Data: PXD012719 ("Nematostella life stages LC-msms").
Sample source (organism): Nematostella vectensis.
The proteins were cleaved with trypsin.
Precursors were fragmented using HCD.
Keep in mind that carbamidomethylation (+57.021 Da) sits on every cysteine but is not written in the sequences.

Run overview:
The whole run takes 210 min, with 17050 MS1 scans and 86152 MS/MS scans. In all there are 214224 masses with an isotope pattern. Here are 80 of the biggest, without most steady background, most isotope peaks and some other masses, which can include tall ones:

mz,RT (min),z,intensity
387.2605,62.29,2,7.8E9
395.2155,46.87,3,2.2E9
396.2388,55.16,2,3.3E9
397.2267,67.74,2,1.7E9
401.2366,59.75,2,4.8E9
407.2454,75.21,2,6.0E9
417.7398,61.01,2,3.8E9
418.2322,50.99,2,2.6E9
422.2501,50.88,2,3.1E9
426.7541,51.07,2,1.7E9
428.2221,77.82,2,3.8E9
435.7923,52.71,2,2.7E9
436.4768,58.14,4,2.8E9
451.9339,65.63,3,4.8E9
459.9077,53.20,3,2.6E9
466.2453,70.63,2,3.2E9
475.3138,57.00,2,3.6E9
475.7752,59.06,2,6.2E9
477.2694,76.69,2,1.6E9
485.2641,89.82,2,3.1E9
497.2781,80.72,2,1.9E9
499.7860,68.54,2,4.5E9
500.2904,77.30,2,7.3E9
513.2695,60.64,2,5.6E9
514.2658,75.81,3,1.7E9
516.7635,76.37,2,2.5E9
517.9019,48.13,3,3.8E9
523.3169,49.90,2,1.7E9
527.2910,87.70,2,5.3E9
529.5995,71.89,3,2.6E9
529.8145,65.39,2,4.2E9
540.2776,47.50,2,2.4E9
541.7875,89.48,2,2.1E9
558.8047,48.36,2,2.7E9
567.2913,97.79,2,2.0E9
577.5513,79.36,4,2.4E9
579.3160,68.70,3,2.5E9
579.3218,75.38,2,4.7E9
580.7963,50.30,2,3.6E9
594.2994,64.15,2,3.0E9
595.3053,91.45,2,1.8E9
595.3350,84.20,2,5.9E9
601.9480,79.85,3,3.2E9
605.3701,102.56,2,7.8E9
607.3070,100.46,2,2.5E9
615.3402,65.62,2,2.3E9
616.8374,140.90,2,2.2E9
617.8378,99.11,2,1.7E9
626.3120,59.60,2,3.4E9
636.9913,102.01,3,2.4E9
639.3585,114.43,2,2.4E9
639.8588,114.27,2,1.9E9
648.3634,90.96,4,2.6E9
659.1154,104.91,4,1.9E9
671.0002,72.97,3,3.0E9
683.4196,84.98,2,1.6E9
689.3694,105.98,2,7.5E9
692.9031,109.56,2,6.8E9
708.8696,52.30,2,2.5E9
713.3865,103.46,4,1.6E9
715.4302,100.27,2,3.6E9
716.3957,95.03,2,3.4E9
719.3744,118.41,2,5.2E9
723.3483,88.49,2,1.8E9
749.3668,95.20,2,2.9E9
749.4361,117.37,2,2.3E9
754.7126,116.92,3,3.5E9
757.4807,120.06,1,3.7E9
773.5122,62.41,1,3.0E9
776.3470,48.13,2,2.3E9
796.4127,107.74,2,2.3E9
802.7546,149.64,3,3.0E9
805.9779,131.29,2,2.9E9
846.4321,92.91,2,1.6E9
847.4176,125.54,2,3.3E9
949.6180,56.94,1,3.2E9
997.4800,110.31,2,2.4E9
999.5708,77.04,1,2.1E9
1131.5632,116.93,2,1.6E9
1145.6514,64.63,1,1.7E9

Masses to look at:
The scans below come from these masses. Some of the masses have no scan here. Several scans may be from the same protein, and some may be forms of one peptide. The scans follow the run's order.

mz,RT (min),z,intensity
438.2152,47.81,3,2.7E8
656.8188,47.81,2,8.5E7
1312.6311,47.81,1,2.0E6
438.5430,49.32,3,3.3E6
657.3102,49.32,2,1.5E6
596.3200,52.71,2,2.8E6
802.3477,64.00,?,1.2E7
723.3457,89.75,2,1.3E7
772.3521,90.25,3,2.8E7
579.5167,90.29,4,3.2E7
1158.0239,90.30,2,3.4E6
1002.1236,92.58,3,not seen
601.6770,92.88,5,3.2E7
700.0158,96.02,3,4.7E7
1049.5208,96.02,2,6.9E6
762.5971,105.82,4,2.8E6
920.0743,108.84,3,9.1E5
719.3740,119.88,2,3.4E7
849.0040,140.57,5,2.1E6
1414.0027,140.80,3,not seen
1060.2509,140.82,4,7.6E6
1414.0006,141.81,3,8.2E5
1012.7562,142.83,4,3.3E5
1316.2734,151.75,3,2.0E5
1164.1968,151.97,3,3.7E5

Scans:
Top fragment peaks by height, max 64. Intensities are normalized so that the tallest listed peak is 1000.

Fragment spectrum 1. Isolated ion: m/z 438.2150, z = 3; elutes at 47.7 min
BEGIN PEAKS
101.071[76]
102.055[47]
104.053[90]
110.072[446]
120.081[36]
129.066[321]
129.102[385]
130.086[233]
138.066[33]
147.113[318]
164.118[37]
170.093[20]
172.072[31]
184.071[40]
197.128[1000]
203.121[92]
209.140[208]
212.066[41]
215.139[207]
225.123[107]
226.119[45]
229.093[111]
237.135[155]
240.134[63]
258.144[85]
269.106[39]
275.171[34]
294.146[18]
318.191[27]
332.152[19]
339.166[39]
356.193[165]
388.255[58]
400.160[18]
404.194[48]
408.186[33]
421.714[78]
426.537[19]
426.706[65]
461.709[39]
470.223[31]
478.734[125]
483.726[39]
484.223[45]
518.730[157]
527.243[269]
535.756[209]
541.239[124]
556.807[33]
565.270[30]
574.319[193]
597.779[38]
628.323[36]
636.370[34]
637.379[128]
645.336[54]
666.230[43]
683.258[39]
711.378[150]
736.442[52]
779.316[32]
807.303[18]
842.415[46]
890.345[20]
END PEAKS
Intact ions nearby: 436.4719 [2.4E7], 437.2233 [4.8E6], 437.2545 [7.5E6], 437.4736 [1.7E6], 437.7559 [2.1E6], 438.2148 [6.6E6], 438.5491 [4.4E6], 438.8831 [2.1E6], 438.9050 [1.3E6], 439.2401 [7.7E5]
Candidates, best first:
1. EINNMHGELQK: firm, 99%
Peak assignments:
y_1: 147.113
y_2: 275.171
y_3: 388.255
y_5: 574.319
y_6: 711.378
y_6^2+: 356.193
y_7: 842.415
y_7^2+: 421.714
y_8^2+: 478.734
y_9^2+: 535.756
y_1-H2O: 129.102
y_1-NH3: 130.086
y_2-NH3: 258.144
y_8-NH3^2+: 470.223
y_9-NH3^2+: 527.243
b_2-H2O: 225.123
b_3-H2O: 339.166
b_7-NH3: 779.316
a_1: 102.055
a_2: 215.139
int NN: 229.093
int MH: 269.106
Imm-Q: 101.071
Imm-M: 104.053
Imm-H: 110.072

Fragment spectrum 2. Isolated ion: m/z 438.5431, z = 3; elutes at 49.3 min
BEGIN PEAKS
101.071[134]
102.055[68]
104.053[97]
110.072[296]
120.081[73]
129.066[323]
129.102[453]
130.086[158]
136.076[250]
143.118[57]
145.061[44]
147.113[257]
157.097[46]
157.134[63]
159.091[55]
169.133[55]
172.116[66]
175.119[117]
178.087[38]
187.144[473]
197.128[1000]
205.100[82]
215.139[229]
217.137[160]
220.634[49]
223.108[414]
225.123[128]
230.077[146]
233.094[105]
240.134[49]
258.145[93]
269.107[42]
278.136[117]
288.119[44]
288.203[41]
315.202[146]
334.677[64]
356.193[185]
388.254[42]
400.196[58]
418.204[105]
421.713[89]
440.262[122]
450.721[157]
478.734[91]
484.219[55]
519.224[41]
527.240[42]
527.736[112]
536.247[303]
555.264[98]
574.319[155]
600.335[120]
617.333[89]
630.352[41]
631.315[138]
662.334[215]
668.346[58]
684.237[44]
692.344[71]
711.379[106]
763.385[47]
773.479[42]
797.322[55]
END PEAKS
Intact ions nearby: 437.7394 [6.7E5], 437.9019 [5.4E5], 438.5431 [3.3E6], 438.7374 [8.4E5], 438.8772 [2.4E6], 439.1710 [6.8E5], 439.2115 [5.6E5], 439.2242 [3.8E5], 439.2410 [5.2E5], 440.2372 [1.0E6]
Compared with scan 1, the neutral mass is about 0.98 Da heavier. Recurring here: scan 1's y_1, y_3, y_5, y_6, y_6^2+, y_7^2+ and y_8^2+. Shifted by that mass, divided by the ion's charge: scan 1's y_9^2+ to 536.247.
Candidates, best first:
1. EIN[+0.9840]NMHGELQK: good, 85%
2. EINN[+0.9840]MHGELQK: speculative, 10%
Peak assignments for the first candidate:
y_1: 147.113
y_3: 388.254
y_5: 574.319
y_6: 711.379
y_6^2+: 356.193
y_7^2+: 421.713
y_8^2+: 478.734
y_9^2+: 536.247
b_7: 797.322
y_1-H2O: 129.102
y_1-NH3: 130.086
y_2-NH3: 258.145
y_9-H2O^2+: 527.240
y_9-NH3^2+: 527.736
b_2-H2O: 225.123
a_1: 102.055
a_2: 215.139
Imm-Q: 101.071
Imm-M: 104.053
Imm-H: 110.072

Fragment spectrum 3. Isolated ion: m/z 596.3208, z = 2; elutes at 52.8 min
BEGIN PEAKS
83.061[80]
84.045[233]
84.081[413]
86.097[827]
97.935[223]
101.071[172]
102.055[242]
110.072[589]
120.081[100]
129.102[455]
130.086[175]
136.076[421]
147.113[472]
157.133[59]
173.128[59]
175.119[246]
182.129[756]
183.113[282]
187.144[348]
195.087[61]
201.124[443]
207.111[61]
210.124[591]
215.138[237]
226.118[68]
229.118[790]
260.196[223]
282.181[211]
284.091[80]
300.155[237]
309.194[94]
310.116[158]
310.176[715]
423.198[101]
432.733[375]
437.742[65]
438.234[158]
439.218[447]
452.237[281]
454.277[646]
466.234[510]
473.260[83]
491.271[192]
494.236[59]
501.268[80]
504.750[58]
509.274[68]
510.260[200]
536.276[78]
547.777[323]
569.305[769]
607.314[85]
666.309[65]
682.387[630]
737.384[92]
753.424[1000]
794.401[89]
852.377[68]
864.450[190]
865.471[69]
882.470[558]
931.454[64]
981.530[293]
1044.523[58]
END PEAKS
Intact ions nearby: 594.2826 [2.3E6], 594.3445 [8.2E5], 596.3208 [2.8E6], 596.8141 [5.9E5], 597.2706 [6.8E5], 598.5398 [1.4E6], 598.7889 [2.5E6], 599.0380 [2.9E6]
Candidates, best first:
1. [-17.0265]-QVVEAIDGHIK: firm, 99%
Peak assignments:
y_1: 147.113
y_2: 260.196
y_4: 454.277
y_5: 569.305
y_6: 682.387
y_7: 753.424
y_8: 882.470
y_9: 981.530
y_9^2+: 491.271
b_3: 310.176
b_4: 439.218
b_5: 510.260
y_1-H2O: 129.102
y_1-NH3: 130.086
y_8-H2O: 864.450
y_8-H2O^2+: 432.733
a_1: 84.045
a_2: 183.113
a_3: 282.181
int GH: 195.087
int VE-CO: 201.124
int VE: 229.118
int VEA: 300.155
int DGH: 310.116
int IDGH: 423.198
Imm-K-NH3: 84.081
Imm-L/I: 86.097
Imm-Q: 101.071
Imm-E: 102.055
Imm-H: 110.072

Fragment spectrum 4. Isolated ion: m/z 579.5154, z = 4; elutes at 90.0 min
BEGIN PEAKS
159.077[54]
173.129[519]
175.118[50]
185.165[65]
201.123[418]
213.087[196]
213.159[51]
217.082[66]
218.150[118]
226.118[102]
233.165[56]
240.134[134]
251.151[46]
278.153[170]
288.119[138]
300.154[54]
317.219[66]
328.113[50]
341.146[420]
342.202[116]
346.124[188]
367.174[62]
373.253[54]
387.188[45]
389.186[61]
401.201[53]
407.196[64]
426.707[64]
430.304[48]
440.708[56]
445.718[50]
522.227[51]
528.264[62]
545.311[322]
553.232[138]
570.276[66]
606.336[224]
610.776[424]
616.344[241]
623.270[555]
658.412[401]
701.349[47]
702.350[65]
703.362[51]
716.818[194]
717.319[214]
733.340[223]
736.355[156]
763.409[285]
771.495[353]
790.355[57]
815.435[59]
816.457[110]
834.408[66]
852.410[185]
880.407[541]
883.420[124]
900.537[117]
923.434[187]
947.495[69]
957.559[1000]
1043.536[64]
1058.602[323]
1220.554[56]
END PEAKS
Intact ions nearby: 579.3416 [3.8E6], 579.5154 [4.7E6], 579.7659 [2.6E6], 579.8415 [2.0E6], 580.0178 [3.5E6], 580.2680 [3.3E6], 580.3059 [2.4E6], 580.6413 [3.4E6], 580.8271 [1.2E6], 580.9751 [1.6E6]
Candidates, best first:
1. FREHYFPQDPDFITDEMK: firm, 99%
Peak assignments:
y_2: 278.153
y_3: 407.196
y_4: 522.227
y_5: 623.270
y_6: 736.355
y_7: 883.420
b_4: 570.276
b_5: 733.340
b_5^2+: 367.174
b_6: 880.407
b_6^2+: 440.708
b_9: 1220.554
b_9^2+: 610.776
b_11^2+: 716.818
b_12^2+: 790.355
y_3-H2O: 389.186
a_6: 852.410
int DPD: 328.113
int PQD: 341.146
int TDE: 346.124
b_11^2+ isotope: 717.319

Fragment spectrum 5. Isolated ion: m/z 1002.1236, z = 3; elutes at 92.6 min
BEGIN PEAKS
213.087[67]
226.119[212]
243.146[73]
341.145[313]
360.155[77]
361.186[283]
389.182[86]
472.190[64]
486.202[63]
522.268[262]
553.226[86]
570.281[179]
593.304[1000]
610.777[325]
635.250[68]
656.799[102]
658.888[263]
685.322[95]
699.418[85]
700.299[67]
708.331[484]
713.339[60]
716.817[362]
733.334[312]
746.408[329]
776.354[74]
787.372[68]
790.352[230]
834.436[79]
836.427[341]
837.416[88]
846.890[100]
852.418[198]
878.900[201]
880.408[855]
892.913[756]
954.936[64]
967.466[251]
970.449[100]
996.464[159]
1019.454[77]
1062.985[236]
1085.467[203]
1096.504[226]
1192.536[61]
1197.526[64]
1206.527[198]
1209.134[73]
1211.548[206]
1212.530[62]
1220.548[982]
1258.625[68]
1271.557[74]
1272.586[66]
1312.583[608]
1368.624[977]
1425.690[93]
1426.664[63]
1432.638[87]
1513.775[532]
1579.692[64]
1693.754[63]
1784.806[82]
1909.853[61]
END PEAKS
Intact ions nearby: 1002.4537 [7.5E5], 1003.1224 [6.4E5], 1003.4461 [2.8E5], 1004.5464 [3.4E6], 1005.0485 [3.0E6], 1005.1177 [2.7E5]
Relative to scan 4, the neutral mass is about 689.32 Da heavier. Recurring here: scan 4's b_4, b_5, b_6, b_9, b_9^2+, b_11^2+ and b_12^2+. Moved by the same mass: that scan's y_2 to 967.466 (y_8 here), y_3 to 1096.504 (y_9 here), y_4 to 1211.548 (y_10 here), y_5 to 1312.583 (y_11 here).
Candidates, best first:
1. FREHYFPQDPDFITDEMKDAPSYR: firm, 99%
Peak assignments:
y_4: 522.268
y_5: 593.304
y_6: 708.331
y_7: 836.427
y_8: 967.466
y_9: 1096.504
y_10: 1211.548
y_11: 1312.583
y_11^2+: 656.799
y_12^2+: 713.339
y_15: 1784.806
y_15^2+: 892.913
y_18^2+: 1062.985
b_4: 570.281
b_5: 733.334
b_6: 880.408
b_9: 1220.548
b_9^2+: 610.777
b_11: 1432.638
b_11^2+: 716.817
b_12: 1579.692
b_12^2+: 790.352
b_13^2+: 846.890
b_15^2+: 954.936
b_16^2+: 1019.454
b_19^2+: 1206.527
b_19-H2O^2+: 1197.526
a_6: 852.418
precursor-NH3^3+: 996.464
int DP: 213.087
int PQ: 226.119
int PQD: 341.145
int PDF: 360.155
int PQDPD: 553.226

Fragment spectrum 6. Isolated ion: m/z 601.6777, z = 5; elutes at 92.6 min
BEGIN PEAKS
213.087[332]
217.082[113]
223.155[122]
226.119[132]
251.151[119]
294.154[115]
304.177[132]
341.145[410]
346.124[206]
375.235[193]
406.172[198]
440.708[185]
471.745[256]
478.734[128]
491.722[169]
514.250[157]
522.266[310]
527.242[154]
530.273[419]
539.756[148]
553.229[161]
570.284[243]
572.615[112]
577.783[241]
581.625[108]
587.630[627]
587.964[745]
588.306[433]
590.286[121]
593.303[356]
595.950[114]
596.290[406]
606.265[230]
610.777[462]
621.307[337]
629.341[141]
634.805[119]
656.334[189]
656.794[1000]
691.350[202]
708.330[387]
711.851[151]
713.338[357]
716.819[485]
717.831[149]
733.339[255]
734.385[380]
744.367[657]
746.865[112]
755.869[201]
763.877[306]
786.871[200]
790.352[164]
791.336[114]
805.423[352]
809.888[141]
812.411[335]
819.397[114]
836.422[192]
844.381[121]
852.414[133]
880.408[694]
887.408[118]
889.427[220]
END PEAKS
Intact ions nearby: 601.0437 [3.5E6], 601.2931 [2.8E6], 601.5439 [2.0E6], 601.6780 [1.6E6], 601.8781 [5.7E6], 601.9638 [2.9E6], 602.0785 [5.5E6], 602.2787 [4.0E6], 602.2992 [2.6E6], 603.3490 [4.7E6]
The same neutral mass as scan 5, at another charge and at about the same time. Recurring here: that scan's b_11^2+, b_12^2+, y_4, y_5, y_6, y_7, y_11^2+ and y_12^2+.
Candidates, best first:
1. FREHYFPQDPDFITDEMKDAPSYR: firm, 99%
Peak assignments:
y_4: 522.266
y_5: 593.303
y_6: 708.330
y_7: 836.422
y_10^2+: 606.265
y_11^2+: 656.794
y_12^2+: 713.338
y_13^2+: 786.871
y_14^2+: 844.381
b_2: 304.177
b_4: 570.284
b_5: 733.339
b_6: 880.408
b_6^2+: 440.708
b_9^2+: 610.777
b_11^2+: 716.819
b_12^2+: 790.352
b_12^3+: 527.242
y_7-NH3: 819.397
y_9-H2O^2+: 539.756
a_6: 852.414
int PQD: 341.145
int TDE: 346.124
int PQDPD: 553.229

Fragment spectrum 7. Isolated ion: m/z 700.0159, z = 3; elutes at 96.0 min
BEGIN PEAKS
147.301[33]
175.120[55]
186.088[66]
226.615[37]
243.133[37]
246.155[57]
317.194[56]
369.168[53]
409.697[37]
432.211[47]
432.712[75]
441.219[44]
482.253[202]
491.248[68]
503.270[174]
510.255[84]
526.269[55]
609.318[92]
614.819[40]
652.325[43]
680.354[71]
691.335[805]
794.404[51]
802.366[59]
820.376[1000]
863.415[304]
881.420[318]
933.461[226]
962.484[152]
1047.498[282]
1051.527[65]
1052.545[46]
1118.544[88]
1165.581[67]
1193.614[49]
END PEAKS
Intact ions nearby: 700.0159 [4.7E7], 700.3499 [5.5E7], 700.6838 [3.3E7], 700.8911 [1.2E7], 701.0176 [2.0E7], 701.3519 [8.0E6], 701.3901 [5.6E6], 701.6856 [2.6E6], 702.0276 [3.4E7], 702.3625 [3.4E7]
Candidates, best first:
1. AMGHIVAGGSVANIEGMWAAR: firm, 99%
Peak assignments:
y_1: 175.120
y_2: 246.155
y_3: 317.194
y_4: 503.270
y_6: 691.335
y_7: 820.376
y_8: 933.461
y_9: 1047.498
y_10: 1118.544
b_5: 510.255
b_6: 609.318
b_7: 680.354
b_9: 794.404
b_10: 881.420
b_10^2+: 441.219
b_12: 1051.527
b_12^2+: 526.269
b_13: 1165.581
y_7-H2O: 802.366
b_10-H2O: 863.415
b_10-H2O^2+: 432.211
b_11-H2O: 962.484
a_5: 482.253
int AN: 186.088
int IE: 243.133

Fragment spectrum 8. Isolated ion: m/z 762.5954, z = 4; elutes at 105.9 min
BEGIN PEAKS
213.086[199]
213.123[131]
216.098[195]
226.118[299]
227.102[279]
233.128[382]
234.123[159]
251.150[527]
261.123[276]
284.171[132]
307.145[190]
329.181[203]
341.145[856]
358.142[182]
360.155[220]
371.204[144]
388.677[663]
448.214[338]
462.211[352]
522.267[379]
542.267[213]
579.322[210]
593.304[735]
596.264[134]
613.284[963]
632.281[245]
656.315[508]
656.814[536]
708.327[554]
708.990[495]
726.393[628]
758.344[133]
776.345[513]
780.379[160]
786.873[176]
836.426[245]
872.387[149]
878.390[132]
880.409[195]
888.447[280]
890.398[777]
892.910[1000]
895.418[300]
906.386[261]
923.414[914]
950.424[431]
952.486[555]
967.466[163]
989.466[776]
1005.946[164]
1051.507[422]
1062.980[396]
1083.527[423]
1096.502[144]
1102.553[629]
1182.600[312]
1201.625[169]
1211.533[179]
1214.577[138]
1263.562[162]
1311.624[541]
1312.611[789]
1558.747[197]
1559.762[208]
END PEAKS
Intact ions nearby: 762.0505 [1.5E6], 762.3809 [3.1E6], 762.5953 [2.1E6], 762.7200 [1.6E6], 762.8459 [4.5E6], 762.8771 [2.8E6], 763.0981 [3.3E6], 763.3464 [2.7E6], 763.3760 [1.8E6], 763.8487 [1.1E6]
Compared with scan 6, this peptide measures about 43.00 Da heavier. Recurring here: scan 6's y_4, y_5, y_6, y_7 and y_13^2+. Shifted by that mass, divided by the ion's charge: scan 6's b_4 to 613.284, b_5 to 776.345, b_6 to 923.414, b_6^2+ to 462.211, b_9^2+ to 632.281.
Candidates, best first:
1. [+43.0058]-FREHYFPQDPDFITDEMKDAPSYR: fair, 75%
Peak assignments:
y_4: 522.267
y_5: 593.304
y_6: 708.327
y_7: 836.426
y_8: 967.466
y_9: 1096.502
y_10: 1211.533
y_13^2+: 786.873
y_15^2+: 892.910
y_16^2+: 950.424
y_18^2+: 1062.980
y_18^3+: 708.990
b_4: 613.284
b_4^2+: 307.145
b_5: 776.345
b_5^2+: 388.677
b_6: 923.414
b_6^2+: 462.211
b_9: 1263.562
b_9^2+: 632.281
y_17-NH3^2+: 1005.946
b_6-NH3: 906.386
a_6: 895.418
precursor-NH3^4+: 758.344
int DP: 213.086
int PQ: 226.118
int PQD: 341.145
int PDF: 360.155

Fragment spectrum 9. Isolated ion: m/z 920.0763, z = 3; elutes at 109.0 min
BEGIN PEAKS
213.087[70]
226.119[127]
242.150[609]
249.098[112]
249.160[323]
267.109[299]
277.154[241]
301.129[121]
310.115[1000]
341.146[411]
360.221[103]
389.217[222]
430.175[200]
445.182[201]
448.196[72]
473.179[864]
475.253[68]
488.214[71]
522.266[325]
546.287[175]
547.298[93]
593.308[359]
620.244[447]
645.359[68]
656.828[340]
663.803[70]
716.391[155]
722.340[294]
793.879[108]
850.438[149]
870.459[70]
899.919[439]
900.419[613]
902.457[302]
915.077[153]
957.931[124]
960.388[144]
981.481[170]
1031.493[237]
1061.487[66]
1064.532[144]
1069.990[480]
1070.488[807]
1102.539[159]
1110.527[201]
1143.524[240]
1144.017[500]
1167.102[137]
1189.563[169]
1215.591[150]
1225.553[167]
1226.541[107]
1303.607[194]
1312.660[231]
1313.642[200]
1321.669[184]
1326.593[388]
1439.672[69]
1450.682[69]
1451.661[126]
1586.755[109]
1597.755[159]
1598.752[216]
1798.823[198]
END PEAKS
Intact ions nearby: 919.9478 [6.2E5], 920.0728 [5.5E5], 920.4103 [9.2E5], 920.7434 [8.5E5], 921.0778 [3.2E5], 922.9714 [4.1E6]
Candidates, best first:
1. [+43.0058]-EHYFPQDPDFITDEMKEAPSYR: fair, 80%
Peak assignments:
y_4: 522.266
y_5: 593.308
y_6: 722.340
y_7: 850.438
y_8: 981.481
y_9: 1110.527
y_10: 1225.553
y_11: 1326.593
y_11^2+: 663.803
y_12: 1439.672
y_13: 1586.755
y_13^2+: 793.879
y_15: 1798.823
y_15^2+: 899.919
y_18^2+: 1069.990
y_19^2+: 1143.524
b_2: 310.115
b_3: 473.179
b_4: 620.244
b_7: 960.388
y_18-NH3^2+: 1061.487
a_3: 445.182
int DP: 213.087
int PQ: 226.119
int HY: 301.129
int PQD: 341.146
int HYF: 448.196
int FPQD: 488.214
y_15^2+ isotope: 900.419
y_18^2+ isotope: 1070.488
y_19^2+ isotope: 1144.017

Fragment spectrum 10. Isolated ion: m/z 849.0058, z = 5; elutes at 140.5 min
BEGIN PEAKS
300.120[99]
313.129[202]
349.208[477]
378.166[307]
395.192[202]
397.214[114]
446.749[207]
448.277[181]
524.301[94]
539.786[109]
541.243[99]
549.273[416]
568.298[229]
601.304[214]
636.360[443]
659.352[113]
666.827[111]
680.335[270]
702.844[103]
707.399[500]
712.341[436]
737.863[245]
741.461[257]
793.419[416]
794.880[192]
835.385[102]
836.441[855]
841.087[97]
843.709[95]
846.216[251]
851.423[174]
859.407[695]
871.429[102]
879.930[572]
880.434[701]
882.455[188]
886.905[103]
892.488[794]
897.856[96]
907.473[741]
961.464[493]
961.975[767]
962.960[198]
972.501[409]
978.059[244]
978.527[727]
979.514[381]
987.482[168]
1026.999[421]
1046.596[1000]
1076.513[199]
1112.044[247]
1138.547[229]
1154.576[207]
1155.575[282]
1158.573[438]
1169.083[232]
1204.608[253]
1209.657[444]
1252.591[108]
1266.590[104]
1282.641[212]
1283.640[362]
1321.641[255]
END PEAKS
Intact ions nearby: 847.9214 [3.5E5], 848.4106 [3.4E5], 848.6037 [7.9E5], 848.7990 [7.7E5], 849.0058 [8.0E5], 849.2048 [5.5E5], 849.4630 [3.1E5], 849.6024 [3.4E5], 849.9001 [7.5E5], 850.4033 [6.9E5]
Candidates, best first:
1. YKGHVTWDTLMAANLGYMVALMYNQNNCAAEASTVTTK selected as M+3: good, 85%
2. YKGHVTWDTLMAANLGYMVALMYN[+0.9840]QNNCAAEASTVTTK selected as M+2: speculative, 5%
Peak assignments for the first candidate:
y_3: 349.208
y_4: 448.277
y_6: 636.360
y_7: 707.399
y_8: 836.441
y_9: 907.473
y_10: 978.527
y_11: 1138.547
y_12: 1252.591
b_8: 987.482
b_10^2+: 601.304
b_11^2+: 666.827
b_13^2+: 737.863
b_14^2+: 794.880
b_15^2+: 851.423
b_16^2+: 879.930
b_17^2+: 961.464
b_18^2+: 1026.999
b_19^2+: 1076.513
b_20^2+: 1112.044
b_5-NH3: 568.298
b_16-NH3^2+: 871.429
b_16^2+ isotope: 880.434

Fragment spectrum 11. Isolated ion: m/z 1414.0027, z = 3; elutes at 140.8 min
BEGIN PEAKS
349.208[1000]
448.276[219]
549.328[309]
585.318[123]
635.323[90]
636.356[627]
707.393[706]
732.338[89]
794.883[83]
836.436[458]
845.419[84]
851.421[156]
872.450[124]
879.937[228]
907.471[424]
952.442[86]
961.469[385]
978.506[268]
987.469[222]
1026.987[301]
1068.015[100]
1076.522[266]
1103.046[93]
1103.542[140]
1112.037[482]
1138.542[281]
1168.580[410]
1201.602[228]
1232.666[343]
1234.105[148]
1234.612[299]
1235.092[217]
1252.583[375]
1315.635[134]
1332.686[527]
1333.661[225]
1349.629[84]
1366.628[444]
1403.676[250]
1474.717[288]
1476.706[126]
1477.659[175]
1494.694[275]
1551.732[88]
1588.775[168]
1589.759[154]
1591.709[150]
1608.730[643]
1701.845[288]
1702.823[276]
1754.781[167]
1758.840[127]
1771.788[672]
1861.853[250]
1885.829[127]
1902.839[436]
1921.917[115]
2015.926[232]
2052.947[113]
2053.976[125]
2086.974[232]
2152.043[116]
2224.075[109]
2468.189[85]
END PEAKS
Candidates, best first:
1. YKGHVTWDTLMAANLGYMVALMYNQNNCAAEASTVTTK selected as M+2: firm, 99%
Peak assignments:
y_3: 349.208
y_4: 448.276
y_5: 549.328
y_6: 636.356
y_7: 707.393
y_8: 836.436
y_9: 907.471
y_10: 978.506
y_11: 1138.542
y_12: 1252.583
y_13: 1366.628
y_14: 1494.694
y_15: 1608.730
y_16: 1771.788
y_17: 1902.839
y_18: 2015.926
y_19: 2086.974
b_5: 585.318
b_7: 872.450
b_8: 987.469
b_10: 1201.602
b_12: 1403.676
b_13: 1474.717
b_14: 1588.775
b_14^2+: 794.883
b_15: 1701.845
b_15^2+: 851.421
b_16^2+: 879.937
b_17: 1921.917
b_17^2+: 961.469
b_18: 2052.947
b_18^2+: 1026.987
b_19: 2152.043
b_19^2+: 1076.522
b_20^2+: 1112.037
b_21^2+: 1168.580
b_22^2+: 1234.105
b_23^2+: 1315.635
y_14-NH3: 1477.659
y_15-NH3: 1591.709
y_16-NH3: 1754.781
y_17-NH3: 1885.829
b_19-NH3^2+: 1068.015
b_20-H2O^2+: 1103.046
b_20-NH3^2+: 1103.542
b_22^2+ isotope: 1234.612

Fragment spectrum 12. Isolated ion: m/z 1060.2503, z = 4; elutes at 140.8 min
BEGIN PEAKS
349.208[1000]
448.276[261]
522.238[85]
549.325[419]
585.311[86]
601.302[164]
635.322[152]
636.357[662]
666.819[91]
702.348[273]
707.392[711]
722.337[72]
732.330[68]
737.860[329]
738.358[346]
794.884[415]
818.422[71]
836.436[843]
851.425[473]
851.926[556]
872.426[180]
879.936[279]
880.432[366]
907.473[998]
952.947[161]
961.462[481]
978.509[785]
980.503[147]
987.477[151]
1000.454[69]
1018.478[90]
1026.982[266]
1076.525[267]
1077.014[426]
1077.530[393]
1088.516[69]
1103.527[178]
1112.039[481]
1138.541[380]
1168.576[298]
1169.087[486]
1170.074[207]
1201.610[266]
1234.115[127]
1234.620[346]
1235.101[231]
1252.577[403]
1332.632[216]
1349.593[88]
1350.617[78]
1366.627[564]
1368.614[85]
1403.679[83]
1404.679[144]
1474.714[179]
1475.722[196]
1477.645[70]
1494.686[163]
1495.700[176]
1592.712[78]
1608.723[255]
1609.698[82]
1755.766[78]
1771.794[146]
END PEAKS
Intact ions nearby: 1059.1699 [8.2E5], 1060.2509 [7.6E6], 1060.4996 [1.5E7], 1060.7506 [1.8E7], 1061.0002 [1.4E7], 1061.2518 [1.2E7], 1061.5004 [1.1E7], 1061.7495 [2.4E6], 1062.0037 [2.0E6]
Candidates, best first:
1. YKGHVTWDTLMAANLGYMVALMYNQNNCAAEASTVTTK: firm, 99%
Peak assignments:
y_3: 349.208
y_4: 448.276
y_5: 549.325
y_6: 636.357
y_7: 707.392
y_8: 836.436
y_9: 907.473
y_10: 978.509
y_11: 1138.541
y_12: 1252.577
y_13: 1366.627
y_14: 1494.686
y_15: 1608.723
y_16: 1771.794
b_5: 585.311
b_8: 987.477
b_9: 1088.516
b_10: 1201.610
b_10^2+: 601.302
b_11: 1332.632
b_11^2+: 666.819
b_12: 1403.679
b_12^2+: 702.348
b_13: 1474.714
b_13^2+: 737.860
b_14^2+: 794.884
b_15^2+: 851.425
b_16^2+: 879.936
b_17^2+: 961.462
b_18^2+: 1026.982
b_19^2+: 1076.525
b_20^2+: 1112.039
b_21^2+: 1168.576
y_8-H2O: 818.422
y_13-NH3: 1349.593
y_14-NH3: 1477.645
b_17-NH3^2+: 952.947
b_18-NH3^2+: 1018.478
b_20-NH3^2+: 1103.527
int LMYN: 522.238
b_13^2+ isotope: 738.358
b_15^2+ isotope: 851.926
b_16^2+ isotope: 880.432
b_21^2+ isotope: 1169.087
b_13 isotope: 1475.722
y_14 isotope: 1495.700

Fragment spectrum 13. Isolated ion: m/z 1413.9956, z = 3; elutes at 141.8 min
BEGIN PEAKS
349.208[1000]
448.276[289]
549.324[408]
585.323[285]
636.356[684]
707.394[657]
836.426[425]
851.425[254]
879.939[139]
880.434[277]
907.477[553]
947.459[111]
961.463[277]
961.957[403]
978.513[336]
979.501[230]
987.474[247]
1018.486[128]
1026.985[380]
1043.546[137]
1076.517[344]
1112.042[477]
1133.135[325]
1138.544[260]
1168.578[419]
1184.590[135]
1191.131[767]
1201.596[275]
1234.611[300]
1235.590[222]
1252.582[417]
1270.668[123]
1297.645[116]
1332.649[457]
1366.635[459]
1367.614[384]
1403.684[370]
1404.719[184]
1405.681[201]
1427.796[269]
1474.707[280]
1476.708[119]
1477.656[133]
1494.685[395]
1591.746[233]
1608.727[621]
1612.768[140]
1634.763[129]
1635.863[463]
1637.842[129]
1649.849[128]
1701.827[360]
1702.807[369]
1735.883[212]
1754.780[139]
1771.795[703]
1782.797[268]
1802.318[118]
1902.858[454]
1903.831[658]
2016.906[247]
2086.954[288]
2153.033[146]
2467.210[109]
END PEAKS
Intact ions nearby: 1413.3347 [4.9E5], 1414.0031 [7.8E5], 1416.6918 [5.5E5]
Candidates, best first:
1. YKGHVTWDTLMAANLGYMVALMYNQNNCAAEASTVTTK selected as M+2: firm, 99%
Peak assignments:
y_3: 349.208
y_4: 448.276
y_5: 549.324
y_6: 636.356
y_7: 707.394
y_8: 836.426
y_9: 907.477
y_10: 978.513
y_11: 1138.544
y_12: 1252.582
y_13: 1366.635
y_14: 1494.685
y_15: 1608.727
y_16: 1771.795
y_17: 1902.858
y_19: 2086.954
b_5: 585.323
b_8: 987.474
b_10: 1201.596
b_11: 1332.649
b_12: 1403.684
b_13: 1474.707
b_15: 1701.827
b_15^2+: 851.425
b_16^2+: 879.939
b_17^2+: 961.463
b_18^2+: 1026.985
b_19^2+: 1076.517
b_20^2+: 1112.042
b_21^2+: 1168.578
b_22: 2467.210
y_14-NH3: 1477.656
y_16-NH3: 1754.780
b_10-NH3: 1184.590
b_18-NH3^2+: 1018.486
b_16^2+ isotope: 880.434
b_17^2+ isotope: 961.957

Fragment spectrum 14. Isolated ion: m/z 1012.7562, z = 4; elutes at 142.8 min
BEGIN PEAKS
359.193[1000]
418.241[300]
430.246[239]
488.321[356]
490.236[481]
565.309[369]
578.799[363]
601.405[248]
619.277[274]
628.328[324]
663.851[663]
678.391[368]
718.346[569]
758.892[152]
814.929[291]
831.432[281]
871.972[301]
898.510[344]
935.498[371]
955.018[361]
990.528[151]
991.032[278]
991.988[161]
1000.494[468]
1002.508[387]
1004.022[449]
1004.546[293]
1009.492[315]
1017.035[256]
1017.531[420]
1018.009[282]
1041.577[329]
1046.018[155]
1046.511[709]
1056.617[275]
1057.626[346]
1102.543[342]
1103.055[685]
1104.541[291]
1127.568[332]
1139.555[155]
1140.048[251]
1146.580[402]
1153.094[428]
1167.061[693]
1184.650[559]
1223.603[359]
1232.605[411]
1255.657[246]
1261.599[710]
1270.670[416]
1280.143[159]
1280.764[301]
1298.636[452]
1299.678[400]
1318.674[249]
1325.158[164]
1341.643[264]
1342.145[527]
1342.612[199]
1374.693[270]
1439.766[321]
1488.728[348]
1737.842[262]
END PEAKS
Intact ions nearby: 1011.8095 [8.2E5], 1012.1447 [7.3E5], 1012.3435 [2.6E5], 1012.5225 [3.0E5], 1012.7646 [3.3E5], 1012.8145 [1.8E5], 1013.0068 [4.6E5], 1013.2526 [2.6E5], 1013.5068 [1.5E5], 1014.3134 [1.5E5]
Candidates, best first:
1. VFLPHRNEYVAITDCTTWELLNLDVDTIVEMPDK selected as M+1: firm, 98%
Peak assignments:
y_3: 359.193
y_4: 490.236
y_5: 619.277
y_6: 718.346
y_7: 831.432
y_10: 1146.580
y_11: 1261.599
y_12: 1374.693
y_13: 1488.728
b_9^2+: 578.799
b_10: 1255.657
b_10^2+: 628.328
b_11^2+: 663.851
b_12: 1439.766
b_17^2+: 1009.492
b_18^2+: 1102.543
b_19^2+: 1167.061
b_20^2+: 1223.603
b_21^2+: 1280.143
b_9-NH3: 1139.555
b_17-H2O^2+: 1000.494

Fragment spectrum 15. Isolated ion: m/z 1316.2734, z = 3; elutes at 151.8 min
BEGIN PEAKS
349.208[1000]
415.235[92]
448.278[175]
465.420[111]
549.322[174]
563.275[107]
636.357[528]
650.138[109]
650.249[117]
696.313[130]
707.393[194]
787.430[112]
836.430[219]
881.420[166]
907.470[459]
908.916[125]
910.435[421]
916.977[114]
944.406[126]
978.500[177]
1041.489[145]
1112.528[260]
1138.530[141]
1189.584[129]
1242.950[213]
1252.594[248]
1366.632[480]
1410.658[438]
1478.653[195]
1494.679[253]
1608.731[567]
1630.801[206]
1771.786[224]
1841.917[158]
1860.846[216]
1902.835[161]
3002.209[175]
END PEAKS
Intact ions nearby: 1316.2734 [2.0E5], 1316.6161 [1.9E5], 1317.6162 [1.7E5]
Against scan 12, this peptide measures about 291.17 Da lighter. Recurring here: that scan's y_9, y_10, y_11, y_12, y_13, y_14, y_15 and y_16. Shifted by that mass: that scan's b_8 to 696.313 (b_6 here), b_10 to 910.435 (b_8 here), b_12 to 1112.528 (b_10 here).
Candidates, best first:
1. GHVTWDTLMAANLGYMVALMYNQNNCAAEASTVTTK: firm, 99%
Peak assignments:
y_3: 349.208
y_4: 448.278
y_5: 549.322
y_6: 636.357
y_7: 707.393
y_8: 836.430
y_9: 907.470
y_10: 978.500
y_11: 1138.530
y_12: 1252.594
y_13: 1366.632
y_14: 1494.679
y_15: 1608.731
y_16: 1771.786
y_17: 1902.835
b_6: 696.313
b_8: 910.435
b_9: 1041.489
b_10: 1112.528
b_13: 1410.658
b_16^2+: 881.420
b_17: 1860.846
b_5-H2O: 563.275
int MVAL: 415.235

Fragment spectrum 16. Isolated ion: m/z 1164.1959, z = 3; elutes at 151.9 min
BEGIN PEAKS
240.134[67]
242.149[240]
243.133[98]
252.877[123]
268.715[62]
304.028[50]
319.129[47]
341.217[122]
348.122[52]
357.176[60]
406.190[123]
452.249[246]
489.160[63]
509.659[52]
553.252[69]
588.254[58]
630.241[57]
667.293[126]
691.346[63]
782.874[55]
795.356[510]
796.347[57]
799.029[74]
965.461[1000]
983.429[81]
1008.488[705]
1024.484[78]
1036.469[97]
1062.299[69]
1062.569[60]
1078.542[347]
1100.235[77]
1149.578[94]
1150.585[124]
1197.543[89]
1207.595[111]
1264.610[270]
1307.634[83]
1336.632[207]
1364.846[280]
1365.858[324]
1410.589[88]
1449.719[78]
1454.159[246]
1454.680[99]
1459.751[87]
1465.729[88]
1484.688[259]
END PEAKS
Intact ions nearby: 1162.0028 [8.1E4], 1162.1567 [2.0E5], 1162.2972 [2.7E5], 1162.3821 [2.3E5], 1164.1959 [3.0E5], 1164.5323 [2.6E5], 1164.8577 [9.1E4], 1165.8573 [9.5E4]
Candidates, best first:
1. VSAMCGMTSSDLLGVM[+15.9949]ANYGYDAIGIQNFCAR selected as M+2: tentative, 50%
2. VSAMCGM[+15.9949]TSSDLLGVMANYGYDAIGIQNFCAR selected as M+2: speculative, 20%
3. VSAM[+15.9949]CGMTSSDLLGVMANYGYDAIGIQNFCAR selected as M+2: speculative, 15%
Peak assignments for the first candidate:
y_3: 406.190
y_4: 553.252
y_5: 667.293
y_6: 795.356
y_8: 965.461
y_9: 1078.542
y_10: 1149.578
y_11: 1264.610
y_13: 1484.688
b_14: 1410.589
b_3-H2O: 240.134
int AIG: 242.149
int DAIG: 357.176
y_10 isotope: 1150.585

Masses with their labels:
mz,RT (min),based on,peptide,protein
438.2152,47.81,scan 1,EINNMHGELQK,Uncharacterized protein (A7T4G1)
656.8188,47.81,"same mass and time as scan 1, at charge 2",EINNMHGELQK,Uncharacterized protein (A7T4G1)
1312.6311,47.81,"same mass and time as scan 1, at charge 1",EINNMHGELQK,Uncharacterized protein (A7T4G1)
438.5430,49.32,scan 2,EIN[+0.9840]NMHGELQK (site uncertain),Uncharacterized protein (A7T4G1)
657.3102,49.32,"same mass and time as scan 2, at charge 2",EIN[+0.9840]NMHGELQK (site uncertain),Uncharacterized protein (A7T4G1)
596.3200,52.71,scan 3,[-17.0265]-QVVEAIDGHIK,Uncharacterized protein (A7T4G1)
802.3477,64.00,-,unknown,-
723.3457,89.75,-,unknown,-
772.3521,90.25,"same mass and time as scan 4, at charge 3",FREHYFPQDPDFITDEMK,Uncharacterized protein (A7T4G1)
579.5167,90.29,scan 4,FREHYFPQDPDFITDEMK,Uncharacterized protein (A7T4G1)
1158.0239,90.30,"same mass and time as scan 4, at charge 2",FREHYFPQDPDFITDEMK,Uncharacterized protein (A7T4G1)
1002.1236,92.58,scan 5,FREHYFPQDPDFITDEMKDAPSYR,a variant or close relative of Uncharacterized protein (A7T4G1)
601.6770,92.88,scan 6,FREHYFPQDPDFITDEMKDAPSYR,a variant or close relative of Uncharacterized protein (A7T4G1)
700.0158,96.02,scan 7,AMGHIVAGGSVANIEGMWAAR,a variant or close relative of Uncharacterized protein (A7T4G1)
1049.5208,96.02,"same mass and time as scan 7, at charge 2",AMGHIVAGGSVANIEGMWAAR,a variant or close relative of Uncharacterized protein (A7T4G1)
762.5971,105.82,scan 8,[+43.0058]-FREHYFPQDPDFITDEMKDAPSYR (uncertain),"a variant or close relative of Uncharacterized protein (A7T4G1), if the peptide is right"
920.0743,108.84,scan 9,[+43.0058]-EHYFPQDPDFITDEMKEAPSYR (uncertain),"Uncharacterized protein (A7T4G1), if the peptide is right"
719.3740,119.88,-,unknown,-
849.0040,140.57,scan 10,YKGHVTWDTLMAANLGYMVALMYNQNNCAAEASTVTTK selected as M+3,Uncharacterized protein (A7T4G1)
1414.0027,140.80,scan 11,YKGHVTWDTLMAANLGYMVALMYNQNNCAAEASTVTTK selected as M+2,Uncharacterized protein (A7T4G1)
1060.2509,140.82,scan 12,YKGHVTWDTLMAANLGYMVALMYNQNNCAAEASTVTTK,Uncharacterized protein (A7T4G1)
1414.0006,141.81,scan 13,YKGHVTWDTLMAANLGYMVALMYNQNNCAAEASTVTTK selected as M+2,Uncharacterized protein (A7T4G1)
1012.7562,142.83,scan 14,VFLPHRNEYVAITDCTTWELLNLDVDTIVEMPDK selected as M+1,a variant or close relative of Uncharacterized protein (A7T4G1)
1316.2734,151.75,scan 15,GHVTWDTLMAANLGYMVALMYNQNNCAAEASTVTTK,Uncharacterized protein (A7T4G1)
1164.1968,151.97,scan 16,VSAMCGMTSSDLLGVM[+15.9949]ANYGYDAIGIQNFCAR selected as M+2 (site uncertain),a variant or close relative of Uncharacterized protein (A7T4G1)

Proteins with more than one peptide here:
- Scans 1, 2, 3, 4, 5, 6, 7, 10, 11, 12, 13, 14, 15 and 16: 9 peptides of Uncharacterized protein (NEMVEDRAFT_v1g60452, A7T4G1) or of its close relatives. Scans 8 and 9 may belong here too.